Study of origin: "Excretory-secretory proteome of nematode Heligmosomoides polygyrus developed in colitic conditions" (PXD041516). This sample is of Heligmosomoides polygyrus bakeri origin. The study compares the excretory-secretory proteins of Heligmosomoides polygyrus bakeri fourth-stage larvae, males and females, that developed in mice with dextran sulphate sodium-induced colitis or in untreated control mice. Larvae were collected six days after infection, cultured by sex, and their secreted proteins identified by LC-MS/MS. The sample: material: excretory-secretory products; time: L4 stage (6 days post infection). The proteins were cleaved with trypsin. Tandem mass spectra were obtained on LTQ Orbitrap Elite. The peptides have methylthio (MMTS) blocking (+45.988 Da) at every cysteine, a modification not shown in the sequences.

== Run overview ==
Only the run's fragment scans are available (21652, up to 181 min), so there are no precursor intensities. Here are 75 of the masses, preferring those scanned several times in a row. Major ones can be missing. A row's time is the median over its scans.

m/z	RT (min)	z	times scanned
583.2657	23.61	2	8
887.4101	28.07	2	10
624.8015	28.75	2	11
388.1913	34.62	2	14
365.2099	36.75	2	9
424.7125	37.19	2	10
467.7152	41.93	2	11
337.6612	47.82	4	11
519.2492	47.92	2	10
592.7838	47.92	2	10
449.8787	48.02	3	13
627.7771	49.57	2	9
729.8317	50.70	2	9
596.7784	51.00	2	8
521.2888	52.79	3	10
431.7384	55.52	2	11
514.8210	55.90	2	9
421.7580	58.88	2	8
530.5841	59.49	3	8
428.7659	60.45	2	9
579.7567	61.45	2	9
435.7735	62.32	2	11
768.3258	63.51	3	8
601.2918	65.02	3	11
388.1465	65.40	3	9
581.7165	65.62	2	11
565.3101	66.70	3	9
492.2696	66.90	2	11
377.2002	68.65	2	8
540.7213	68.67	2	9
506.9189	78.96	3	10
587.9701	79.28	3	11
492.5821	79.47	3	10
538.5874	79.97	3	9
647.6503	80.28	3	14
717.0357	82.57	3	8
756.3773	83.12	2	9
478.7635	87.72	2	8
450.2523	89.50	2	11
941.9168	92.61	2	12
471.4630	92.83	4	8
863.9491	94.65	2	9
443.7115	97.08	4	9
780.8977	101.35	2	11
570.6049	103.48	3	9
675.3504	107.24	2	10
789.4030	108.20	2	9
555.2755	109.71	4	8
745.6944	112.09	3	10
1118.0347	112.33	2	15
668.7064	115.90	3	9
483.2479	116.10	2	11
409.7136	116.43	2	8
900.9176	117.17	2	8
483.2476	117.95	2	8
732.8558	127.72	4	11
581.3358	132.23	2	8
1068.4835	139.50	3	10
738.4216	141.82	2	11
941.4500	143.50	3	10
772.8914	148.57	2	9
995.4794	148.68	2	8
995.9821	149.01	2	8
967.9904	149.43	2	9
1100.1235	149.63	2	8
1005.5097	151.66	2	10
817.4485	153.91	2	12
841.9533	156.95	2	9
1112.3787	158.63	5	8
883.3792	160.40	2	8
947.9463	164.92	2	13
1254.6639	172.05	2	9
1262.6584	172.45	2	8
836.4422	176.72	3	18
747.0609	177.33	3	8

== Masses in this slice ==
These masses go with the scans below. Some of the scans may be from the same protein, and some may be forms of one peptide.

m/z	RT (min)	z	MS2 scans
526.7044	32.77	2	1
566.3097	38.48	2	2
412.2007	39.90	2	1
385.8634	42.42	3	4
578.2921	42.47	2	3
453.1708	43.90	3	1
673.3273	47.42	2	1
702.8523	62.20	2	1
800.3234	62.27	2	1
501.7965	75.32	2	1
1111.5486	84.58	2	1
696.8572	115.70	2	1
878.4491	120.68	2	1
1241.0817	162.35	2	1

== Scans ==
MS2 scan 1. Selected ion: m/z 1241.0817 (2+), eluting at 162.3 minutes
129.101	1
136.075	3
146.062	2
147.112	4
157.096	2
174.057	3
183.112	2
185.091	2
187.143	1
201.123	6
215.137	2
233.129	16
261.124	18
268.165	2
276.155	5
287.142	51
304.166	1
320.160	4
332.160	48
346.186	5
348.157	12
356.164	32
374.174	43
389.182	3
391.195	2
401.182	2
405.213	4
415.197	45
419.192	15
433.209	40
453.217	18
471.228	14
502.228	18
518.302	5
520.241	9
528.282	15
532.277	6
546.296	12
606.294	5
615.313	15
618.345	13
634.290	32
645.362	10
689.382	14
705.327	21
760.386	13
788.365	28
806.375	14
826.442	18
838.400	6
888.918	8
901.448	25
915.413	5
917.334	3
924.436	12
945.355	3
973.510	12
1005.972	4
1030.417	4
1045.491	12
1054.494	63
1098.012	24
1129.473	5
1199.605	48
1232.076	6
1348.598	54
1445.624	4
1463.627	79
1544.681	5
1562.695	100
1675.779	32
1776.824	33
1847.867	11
Annotated peaks:
147.112  y(1)
276.155  y(2)
618.345  y(6)
689.382  y(7)
826.442  y(8)
973.510  y(9)
1199.605  y(11)
1348.598  y(12)
1463.627  y(13)
1562.695  y(14)
1675.779  y(15)
838.400  y(15)^2
1776.824  y(16)
888.918  y(16)^2
1847.867  y(17)
924.436  y(17)^2
1005.972  y(18)^2
1054.494  y(19)^2
1098.012  y(20)^2
174.057  b(1)
287.142  b(2)
374.174  b(3)
471.228  b(4)
634.290  b(5)
705.327  b(6)
806.375  b(7)
129.101  y(1)-18
1445.624  y(13)-18
1544.681  y(14)-18
1045.491  y(19)-18^2
356.164  b(3)-18
453.217  b(4)-18
788.365  b(7)-18
901.448  b(8)-18
146.062  a(1)
606.294  a(5)
1232.076  precursor-18^2
157.096  int SP-28
183.112  int IS-18
185.091  int SP
187.143  int TI-28
201.123  int IS
215.137  int TI
233.129  int PY-28
261.124  int PY
332.160  int PYA
348.157  int SPY
419.192  int SPYA
433.209  int PYAT
645.362  int PYATIV
136.075  Imm-Y
Peptide matches:
1. (+42.01)-MISPYATIVDCPEFHAALSAEK (99%)

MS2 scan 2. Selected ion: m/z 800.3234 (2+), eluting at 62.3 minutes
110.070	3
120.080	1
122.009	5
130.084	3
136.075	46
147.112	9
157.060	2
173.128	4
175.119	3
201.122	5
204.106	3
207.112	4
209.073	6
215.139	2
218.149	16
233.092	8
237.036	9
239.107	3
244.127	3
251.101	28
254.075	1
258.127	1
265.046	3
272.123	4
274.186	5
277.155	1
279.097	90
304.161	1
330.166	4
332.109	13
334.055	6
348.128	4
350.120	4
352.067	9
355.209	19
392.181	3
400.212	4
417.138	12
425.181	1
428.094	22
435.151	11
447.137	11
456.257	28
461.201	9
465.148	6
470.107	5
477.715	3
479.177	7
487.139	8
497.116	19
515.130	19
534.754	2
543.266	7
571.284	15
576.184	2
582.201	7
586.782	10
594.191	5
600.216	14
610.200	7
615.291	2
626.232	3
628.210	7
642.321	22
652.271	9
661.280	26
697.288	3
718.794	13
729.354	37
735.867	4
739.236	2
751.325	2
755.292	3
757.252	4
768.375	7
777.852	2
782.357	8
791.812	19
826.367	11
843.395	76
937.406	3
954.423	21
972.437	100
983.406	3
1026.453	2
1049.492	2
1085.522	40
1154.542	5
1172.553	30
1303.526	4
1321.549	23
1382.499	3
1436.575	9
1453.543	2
Annotated peaks:
147.112  y(1)
218.149  y(2)
355.209  y(3)
456.257  y(4)
571.284  y(5)
642.321  y(6)
729.354  y(7)
843.395  y(8)
972.437  y(9)
1085.522  y(10)
543.266  y(10)^2
1172.553  y(11)
586.782  y(11)^2
1321.549  y(12)
661.280  y(12)^2
1436.575  y(13)
718.794  y(13)^2
279.097  b(2)
428.094  b(3)
515.130  b(4)
628.210  b(5)
757.252  b(6)
1382.499  b(12)
1453.543  b(13)
130.084  y(1)-17
201.122  y(2)-17
826.367  y(8)-17
954.423  y(9)-18
477.715  y(9)-18^2
534.754  y(10)-17^2
1154.542  y(11)-18
652.271  y(12)-18^2
497.116  b(4)-18
610.200  b(5)-18
739.236  b(6)-18
251.101  a(2)
600.216  a(5)
791.812  precursor-17^2
237.036  int CS
330.166  int SLE
332.109  int CSL-18
350.120  int CSL
425.181  int ADTH
465.148  int DCSL
110.070  Imm-H
136.075  Imm-Y
Peptide matches:
1. YDCSLENSADTHAK (99%)

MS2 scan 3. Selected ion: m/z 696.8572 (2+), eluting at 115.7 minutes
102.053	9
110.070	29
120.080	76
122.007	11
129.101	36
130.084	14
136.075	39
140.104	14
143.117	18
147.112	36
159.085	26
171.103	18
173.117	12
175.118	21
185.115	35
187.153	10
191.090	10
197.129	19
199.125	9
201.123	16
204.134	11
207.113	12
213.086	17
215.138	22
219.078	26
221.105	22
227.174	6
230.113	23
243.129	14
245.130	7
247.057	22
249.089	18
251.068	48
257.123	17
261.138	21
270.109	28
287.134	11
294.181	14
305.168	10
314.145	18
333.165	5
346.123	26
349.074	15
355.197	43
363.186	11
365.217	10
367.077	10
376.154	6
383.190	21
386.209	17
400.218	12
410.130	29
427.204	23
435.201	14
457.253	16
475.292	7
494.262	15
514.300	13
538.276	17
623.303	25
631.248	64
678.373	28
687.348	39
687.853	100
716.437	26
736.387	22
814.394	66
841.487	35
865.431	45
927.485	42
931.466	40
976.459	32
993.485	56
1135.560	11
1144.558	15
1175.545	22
Annotated peaks:
147.112  y(1)
294.181  y(2)
365.217  y(3)
494.262  y(4)
623.303  y(5)
736.387  y(6)
865.431  y(7)
993.485  y(8)
230.113  b(2)
287.134  b(3)
400.218  b(4)
129.101  y(1)-18
130.084  y(1)-17
976.459  y(8)-17
213.086  b(2)-17
270.109  b(3)-17
383.190  b(4)-17
687.853  precursor-18^2
120.080  Imm-F
Peptide matches:
1. QTGIQEIEEAFK (99%)

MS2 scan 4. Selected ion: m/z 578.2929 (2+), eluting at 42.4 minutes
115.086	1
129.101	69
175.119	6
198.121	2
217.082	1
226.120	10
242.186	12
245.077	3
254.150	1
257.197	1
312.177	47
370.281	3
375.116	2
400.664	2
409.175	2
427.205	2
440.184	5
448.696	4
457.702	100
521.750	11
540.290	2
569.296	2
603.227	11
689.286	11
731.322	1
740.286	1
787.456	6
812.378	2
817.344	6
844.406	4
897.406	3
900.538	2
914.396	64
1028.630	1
Annotated peaks:
175.119  y(1)
312.177  y(2)
427.205  y(3)
540.290  y(4)
689.286  y(5)
817.344  y(6)
409.175  y(6)^2
914.396  y(7)
457.702  y(7)^2
521.750  y(8)^2
242.186  b(2)
844.406  b(7)
400.664  y(6)-17^2
448.696  y(7)-18^2
226.120  int PQ
375.116  int PQC
603.227  int PQCLD
740.286  int PQCLDH
Peptide matches:
1. LKPQCLDHR (99%)

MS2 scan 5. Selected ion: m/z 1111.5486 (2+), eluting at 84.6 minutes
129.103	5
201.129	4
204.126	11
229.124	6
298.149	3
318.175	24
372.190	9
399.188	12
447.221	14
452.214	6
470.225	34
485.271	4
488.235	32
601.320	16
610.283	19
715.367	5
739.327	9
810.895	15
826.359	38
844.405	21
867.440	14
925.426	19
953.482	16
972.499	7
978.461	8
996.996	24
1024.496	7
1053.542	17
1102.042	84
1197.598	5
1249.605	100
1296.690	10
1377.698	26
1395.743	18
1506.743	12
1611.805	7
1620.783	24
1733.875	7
Annotated peaks:
318.175  y(3)
447.221  y(4)
610.283  y(5)
739.327  y(6)
826.359  y(7)
925.426  y(8)
1024.496  y(9)
1249.605  y(11)
1377.698  y(12)
1506.743  y(13)
1620.783  y(14)
810.895  y(14)^2
1733.875  y(15)
867.440  y(15)^2
953.482  y(17)^2
996.996  y(18)^2
1053.542  y(19)^2
488.235  b(5)
601.320  b(6)
715.367  b(7)
844.405  b(8)
972.499  b(9)
1197.598  b(11)
1296.690  b(12)
1395.743  b(13)
1611.805  b(15)
129.103  y(1)-18
399.188  b(4)-18
470.225  b(5)-18
1102.042  precursor-18^2
372.190  int NEK
485.271  int INEK
Peptide matches:
1. DLSTAINEKPQVVSEYENGK via the M+1 peak (90%)

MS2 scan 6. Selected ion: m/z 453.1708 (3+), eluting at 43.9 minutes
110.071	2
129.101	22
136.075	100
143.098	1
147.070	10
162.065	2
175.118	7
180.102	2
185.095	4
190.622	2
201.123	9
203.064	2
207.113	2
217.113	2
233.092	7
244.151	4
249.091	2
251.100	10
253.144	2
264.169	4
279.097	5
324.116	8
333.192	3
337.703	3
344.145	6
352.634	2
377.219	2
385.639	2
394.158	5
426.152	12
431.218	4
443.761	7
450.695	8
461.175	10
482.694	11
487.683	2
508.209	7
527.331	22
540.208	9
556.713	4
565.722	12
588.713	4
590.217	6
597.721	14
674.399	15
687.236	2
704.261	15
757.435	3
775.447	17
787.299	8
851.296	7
Annotated peaks:
175.118  y(1)
324.116  y(2)
461.175  y(3)
590.217  y(4)
704.261  y(5)
352.634  y(5)^2
851.296  y(6)
426.152  y(6)^2
482.694  y(7)^2
540.208  y(8)^2
597.721  y(9)^2
279.097  b(2)
687.236  y(5)-17
787.299  y(6)-64
450.695  y(7)-64^2
508.209  y(8)-64^2
565.722  y(9)-64^2
588.713  y(9)-18^2
251.100  a(2)
344.145  int DDL
110.071  Imm-H
136.075  Imm-Y
Peptide matches:
1. YDDLM(+15.99)NEHCR (99%)

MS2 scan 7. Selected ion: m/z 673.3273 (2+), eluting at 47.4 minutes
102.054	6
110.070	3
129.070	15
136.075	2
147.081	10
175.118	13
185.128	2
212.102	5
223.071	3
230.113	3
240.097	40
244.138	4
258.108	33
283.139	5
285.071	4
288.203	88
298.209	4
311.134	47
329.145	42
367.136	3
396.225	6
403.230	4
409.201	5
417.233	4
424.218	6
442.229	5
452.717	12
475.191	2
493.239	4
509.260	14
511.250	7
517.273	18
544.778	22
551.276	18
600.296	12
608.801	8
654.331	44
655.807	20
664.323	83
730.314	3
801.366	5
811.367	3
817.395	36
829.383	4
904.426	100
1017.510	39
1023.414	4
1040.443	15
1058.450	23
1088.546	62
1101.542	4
Annotated peaks:
175.118  y(1)
288.203  y(2)
403.230  y(3)
517.273  y(4)
654.331  y(5)
817.395  y(6)
409.201  y(6)^2
904.426  y(7)
452.717  y(7)^2
1017.510  y(8)
509.260  y(8)^2
1088.546  y(9)
544.778  y(9)^2
608.801  y(10)^2
258.108  b(2)
329.145  b(3)
442.229  b(4)
829.383  b(7)
1058.450  b(9)
600.296  y(10)-17^2
240.097  b(2)-18
311.134  b(3)-18
424.218  b(4)-18
511.250  b(5)-18
811.367  b(7)-18
1040.443  b(9)-18
102.054  a(1)
230.113  a(2)
664.323  precursor-18^2
185.128  int AL
367.136  int HND
110.070  Imm-H
136.075  Imm-Y
Peptide matches:
1. EQALSYHNDLR (99%)

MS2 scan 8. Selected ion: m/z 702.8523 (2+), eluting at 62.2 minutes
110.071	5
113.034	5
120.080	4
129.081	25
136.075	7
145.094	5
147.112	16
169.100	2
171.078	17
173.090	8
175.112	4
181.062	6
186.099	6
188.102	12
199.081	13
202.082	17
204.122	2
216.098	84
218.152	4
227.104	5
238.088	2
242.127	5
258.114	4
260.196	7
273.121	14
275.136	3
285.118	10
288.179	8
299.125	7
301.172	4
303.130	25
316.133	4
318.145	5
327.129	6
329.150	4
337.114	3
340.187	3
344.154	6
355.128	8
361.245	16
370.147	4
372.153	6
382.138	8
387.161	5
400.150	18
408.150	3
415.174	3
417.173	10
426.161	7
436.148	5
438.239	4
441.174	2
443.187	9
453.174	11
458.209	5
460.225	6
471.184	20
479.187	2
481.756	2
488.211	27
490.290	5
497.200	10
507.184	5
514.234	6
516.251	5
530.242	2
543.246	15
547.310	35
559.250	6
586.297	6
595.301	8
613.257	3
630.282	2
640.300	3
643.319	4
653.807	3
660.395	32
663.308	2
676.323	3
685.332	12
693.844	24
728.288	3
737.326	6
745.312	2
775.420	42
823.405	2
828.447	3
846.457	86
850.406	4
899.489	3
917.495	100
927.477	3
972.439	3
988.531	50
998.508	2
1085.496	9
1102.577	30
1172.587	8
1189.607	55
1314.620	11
Annotated peaks:
147.112  y(1)
260.196  y(2)
361.245  y(3)
490.290  y(4)
547.310  y(5)
660.395  y(6)
775.420  y(7)
846.457  y(8)
917.495  y(9)
988.531  y(10)
1102.577  y(11)
1189.607  y(12)
595.301  y(12)^2
216.098  b(2)
303.130  b(3)
417.173  b(4)
488.211  b(5)
559.250  b(6)
630.282  b(7)
745.312  b(8)
828.447  y(8)-18
899.489  y(9)-18
1172.587  y(12)-17
586.297  y(12)-18^2
643.319  y(13)-18^2
285.118  b(3)-18
400.150  b(4)-17
471.184  b(5)-17
613.257  b(7)-17
728.288  b(8)-17
188.102  a(2)
275.136  a(3)
693.844  precursor-18^2
202.082  int NS
273.121  int SNA
387.161  int NSNA
Peptide matches:
1. TNSNAAADIGETIK (99%)

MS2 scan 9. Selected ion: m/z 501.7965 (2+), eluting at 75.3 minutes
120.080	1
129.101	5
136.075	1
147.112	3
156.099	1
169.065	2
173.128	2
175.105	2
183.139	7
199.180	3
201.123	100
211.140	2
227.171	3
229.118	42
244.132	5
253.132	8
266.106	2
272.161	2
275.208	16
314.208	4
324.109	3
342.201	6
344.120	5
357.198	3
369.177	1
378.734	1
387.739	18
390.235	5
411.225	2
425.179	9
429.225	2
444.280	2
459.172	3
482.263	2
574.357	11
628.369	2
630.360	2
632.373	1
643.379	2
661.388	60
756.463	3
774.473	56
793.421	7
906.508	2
Annotated peaks:
147.112  y(1)
275.208  y(2)
390.235  y(3)
574.357  y(5)
661.388  y(6)
774.473  y(7)
387.739  y(7)^2
444.280  y(8)^2
229.118  b(2)
342.201  b(3)
129.101  y(1)-18
643.379  y(6)-18
756.463  y(7)-18
378.734  y(7)-18^2
411.225  b(4)-18
482.263  b(5)-18
201.123  a(2)
314.208  a(3)
272.161  int ISA
Peptide matches:
1. DIISALDKK (99%)

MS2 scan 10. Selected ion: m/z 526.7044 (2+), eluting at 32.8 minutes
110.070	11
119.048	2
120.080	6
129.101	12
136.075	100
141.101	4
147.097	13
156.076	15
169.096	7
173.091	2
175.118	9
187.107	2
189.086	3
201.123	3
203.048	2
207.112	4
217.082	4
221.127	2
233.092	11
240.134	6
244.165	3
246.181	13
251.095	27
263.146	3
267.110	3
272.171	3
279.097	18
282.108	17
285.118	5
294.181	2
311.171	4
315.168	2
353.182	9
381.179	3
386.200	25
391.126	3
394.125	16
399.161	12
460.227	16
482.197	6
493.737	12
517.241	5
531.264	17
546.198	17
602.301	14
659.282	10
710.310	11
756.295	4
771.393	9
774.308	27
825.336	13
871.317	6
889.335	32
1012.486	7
Against scan 6, the neutral mass is about 305.10 Da lighter. Shared peaks include that scan's b(2). Shifted by that mass: scan 6's y(3) to 156.076 (y(1) here), y(4) to 285.118 (y(2) here), y(5) to 399.161 (y(3) here), y(6) to 546.198 (y(4) here).
Annotated peaks:
156.076  y(1)
285.118  y(2)
399.161  y(3)
546.198  y(4)
659.282  y(5)
774.308  y(6)
889.335  y(7)
279.097  b(2)
394.125  b(3)
267.110  y(2)-18
482.197  y(4)-64
710.310  y(6)-64
756.295  y(6)-18
825.336  y(7)-64
871.317  y(7)-18
391.126  int M(+15.99)NE
110.070  Imm-H
136.075  Imm-Y
Peptide matches:
1. YDDLM(+15.99)NEH (99%)

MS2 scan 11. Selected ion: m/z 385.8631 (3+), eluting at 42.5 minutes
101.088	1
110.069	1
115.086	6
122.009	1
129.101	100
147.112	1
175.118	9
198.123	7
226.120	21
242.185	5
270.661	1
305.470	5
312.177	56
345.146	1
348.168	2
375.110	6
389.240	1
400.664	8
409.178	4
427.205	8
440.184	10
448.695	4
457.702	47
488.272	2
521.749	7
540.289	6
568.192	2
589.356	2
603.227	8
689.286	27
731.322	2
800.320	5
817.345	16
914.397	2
The same neutral mass as scan 4, at another charge and at about the same time. The peaks in common include that scan's y(3), y(4), y(5), y(6), y(6)^2, y(7), y(7)^2 and y(8)^2.
Annotated peaks:
175.118  y(1)
312.177  y(2)
427.205  y(3)
540.289  y(4)
689.286  y(5)
345.146  y(5)^2
817.345  y(6)
409.178  y(6)^2
914.397  y(7)
457.702  y(7)^2
305.470  y(7)^3
521.749  y(8)^2
348.168  y(8)^3
242.185  b(2)
800.320  y(6)-17
400.664  y(6)-17^2
448.695  y(7)-18^2
198.123  int PQ-28
226.120  int PQ
603.227  int PQCLD
Peptide matches:
1. LKPQCLDHR (99%)

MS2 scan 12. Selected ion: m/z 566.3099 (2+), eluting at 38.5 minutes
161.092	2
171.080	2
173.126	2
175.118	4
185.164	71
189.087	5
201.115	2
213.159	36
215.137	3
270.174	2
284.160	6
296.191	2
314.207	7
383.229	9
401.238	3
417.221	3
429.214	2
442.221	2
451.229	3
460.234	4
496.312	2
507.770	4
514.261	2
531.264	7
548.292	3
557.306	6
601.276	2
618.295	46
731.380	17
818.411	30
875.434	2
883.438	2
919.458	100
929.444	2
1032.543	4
Annotated peaks:
175.118  y(1)
417.221  y(3)
531.264  y(4)
618.295  y(5)
731.380  y(6)
818.411  y(7)
919.458  y(8)
460.234  y(8)^2
1032.543  y(9)
213.159  b(2)
314.207  b(3)
401.238  b(4)
451.229  y(8)-18^2
507.770  y(9)-18^2
383.229  b(4)-18
496.312  b(5)-18
185.164  a(2)
557.306  precursor-18^2
161.092  int TS-28
189.087  int TS
215.137  int IT
Peptide matches:
1. VITSISNNQR (99%)

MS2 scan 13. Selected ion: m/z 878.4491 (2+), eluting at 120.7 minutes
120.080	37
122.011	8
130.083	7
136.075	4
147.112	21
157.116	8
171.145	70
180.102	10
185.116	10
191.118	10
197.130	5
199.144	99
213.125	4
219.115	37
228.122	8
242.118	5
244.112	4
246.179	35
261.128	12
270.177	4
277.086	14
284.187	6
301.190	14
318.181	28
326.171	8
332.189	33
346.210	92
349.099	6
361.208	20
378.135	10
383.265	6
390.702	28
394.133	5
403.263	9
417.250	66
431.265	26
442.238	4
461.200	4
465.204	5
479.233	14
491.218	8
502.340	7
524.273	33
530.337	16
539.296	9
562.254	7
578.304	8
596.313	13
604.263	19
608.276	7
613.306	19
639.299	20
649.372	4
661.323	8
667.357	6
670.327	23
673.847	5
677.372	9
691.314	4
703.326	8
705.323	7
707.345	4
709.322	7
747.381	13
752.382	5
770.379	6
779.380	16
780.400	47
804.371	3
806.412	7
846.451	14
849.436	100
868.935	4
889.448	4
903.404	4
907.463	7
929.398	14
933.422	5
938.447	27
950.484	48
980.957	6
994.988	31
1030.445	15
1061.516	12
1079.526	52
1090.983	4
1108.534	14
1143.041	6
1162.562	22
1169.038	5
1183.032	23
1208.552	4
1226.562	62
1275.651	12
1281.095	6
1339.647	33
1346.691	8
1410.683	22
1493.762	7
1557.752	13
Annotated peaks:
147.112  y(1)
246.179  y(2)
361.208  y(3)
524.273  y(4)
639.299  y(5)
752.382  y(6)
849.436  y(7)
950.484  y(8)
1079.526  y(9)
1226.562  y(10)
1339.647  y(11)
670.327  y(11)^2
1410.683  y(12)
1557.752  y(13)
779.380  y(13)^2
199.144  b(2)
346.210  b(3)
417.250  b(4)
530.337  b(5)
677.372  b(6)
806.412  b(7)
907.463  b(8)
1061.516  y(9)-18
1162.562  y(10)-64
1208.552  y(10)-18
1275.651  y(11)-64
661.323  y(11)-18^2
1346.691  y(12)-64
1493.762  y(13)-64
747.381  y(13)-64^2
770.379  y(13)-18^2
889.448  b(8)-18
502.340  a(5)
649.372  a(6)
846.451  precursor-64^2
191.118  int FA-28
219.115  int FA
261.128  int LM(+15.99)
277.086  int M(+15.99)E
318.181  int VFA
326.171  int PLD
378.135  int M(+15.99)ET
431.265  int VFAL
479.233  int FALM(+15.99)
491.218  int LM(+15.99)ET
604.263  int PLDYD
703.326  int PLDYDV
120.080  Imm-F
136.075  Imm-Y
Peptide matches:
1. VVFALM(+15.99)ETPLDYDVK (99%)

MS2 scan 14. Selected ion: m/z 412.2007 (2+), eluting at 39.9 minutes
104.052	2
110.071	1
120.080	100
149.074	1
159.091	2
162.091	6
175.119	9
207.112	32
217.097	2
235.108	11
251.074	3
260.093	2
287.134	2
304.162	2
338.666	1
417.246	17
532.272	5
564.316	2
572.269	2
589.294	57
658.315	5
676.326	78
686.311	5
Annotated peaks:
175.119  y(1)
304.162  y(2)
417.246  y(3)
532.272  y(4)
589.294  y(5)
676.326  y(6)
338.666  y(6)^2
235.108  b(2)
287.134  y(2)-17
572.269  y(5)-17
658.315  y(6)-18
217.097  b(2)-18
207.112  a(2)
120.080  Imm-F
Peptide matches:
1. FSGDLER (99%)

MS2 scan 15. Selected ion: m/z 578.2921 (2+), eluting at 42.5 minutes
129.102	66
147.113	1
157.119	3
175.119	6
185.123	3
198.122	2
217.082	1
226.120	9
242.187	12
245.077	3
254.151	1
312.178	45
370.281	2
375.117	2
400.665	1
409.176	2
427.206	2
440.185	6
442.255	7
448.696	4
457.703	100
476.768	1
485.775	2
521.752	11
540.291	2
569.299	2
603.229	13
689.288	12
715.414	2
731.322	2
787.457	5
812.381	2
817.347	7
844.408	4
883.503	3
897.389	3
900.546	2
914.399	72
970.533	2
The same precursor as scan 4 and at about the same time. The peaks in common include scan 4's y(3), y(4), y(5), y(6), y(6)^2, y(7), y(7)^2 and y(8)^2.
Annotated peaks:
175.119  y(1)
312.178  y(2)
427.206  y(3)
540.291  y(4)
689.288  y(5)
817.347  y(6)
409.176  y(6)^2
914.399  y(7)
457.703  y(7)^2
521.752  y(8)^2
242.187  b(2)
844.408  b(7)
400.665  y(6)-17^2
448.696  y(7)-18^2
226.120  int PQ
375.117  int PQC
603.229  int PQCLD
Peptide matches:
1. LKPQCLDHR (99%)

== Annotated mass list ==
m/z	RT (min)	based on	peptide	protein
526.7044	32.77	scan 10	YDDLM(+15.99)NEH	ShKT domain-containing protein (A0A3P8D883)
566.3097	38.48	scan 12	VITSISNNQR	Annexin (A0A183F9D9)
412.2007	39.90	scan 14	FSGDLER	Annexin (A0A183F9D9)
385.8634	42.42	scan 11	LKPQCLDHR	ShKT domain-containing protein (A0A3P8D883)
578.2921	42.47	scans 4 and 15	LKPQCLDHR	ShKT domain-containing protein (A0A3P8D883)
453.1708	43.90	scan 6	YDDLM(+15.99)NEHCR	ShKT domain-containing protein (A0A3P8D883)
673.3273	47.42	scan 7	EQALSYHNDLR	Venom allergen/ancylostoma secreted protein-like 14 (G4XWY2)
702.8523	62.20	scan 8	TNSNAAADIGETIK	Venom allergen/ancylostoma secreted protein-like 14 (G4XWY2)
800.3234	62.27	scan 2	YDCSLENSADTHAK	Venom allergen/ancylostoma secreted protein-like 14 (G4XWY2)
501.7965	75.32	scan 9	DIISALDKK	Annexin (A0A183F9D9)
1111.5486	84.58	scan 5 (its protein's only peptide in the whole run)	DLSTAINEKPQVVSEYENGK via the M+1 peak	HTH cro/C1-type domain-containing protein (A0A183F9D8) (rests on one peptide)
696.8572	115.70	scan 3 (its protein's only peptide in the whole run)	QTGIQEIEEAFK	V-type proton ATPase subunit F (A0A183G926) (rests on one peptide)
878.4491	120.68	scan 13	VVFALM(+15.99)ETPLDYDVK	Annexin (A0A183F9D9)
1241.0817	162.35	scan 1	(+42.01)-MISPYATIVDCPEFHAALSAEK	Annexin (A0A183F9D9)

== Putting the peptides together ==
- Scans 1, 9, 12, 13 and 14: 5 peptides of Annexin (HPBE_LOCUS2782, A0A183F9D9). These scans cover residues 1-22, 38-47 and 61-91 of its 146 residues.
- Scans 2, 7 and 8: 3 peptides of Venom allergen/ancylostoma secreted protein-like 14 (G4XWY2). These scans cover residues 33-43, 296-309 and 314-327 of its 440 residues.
- Scans 4, 6, 10, 11 and 15: 3 peptides of ShKT domain-containing protein (HPBE_LOCUS22048, A0A3P8D883). These scans cover residues 67-85 of its 139 residues.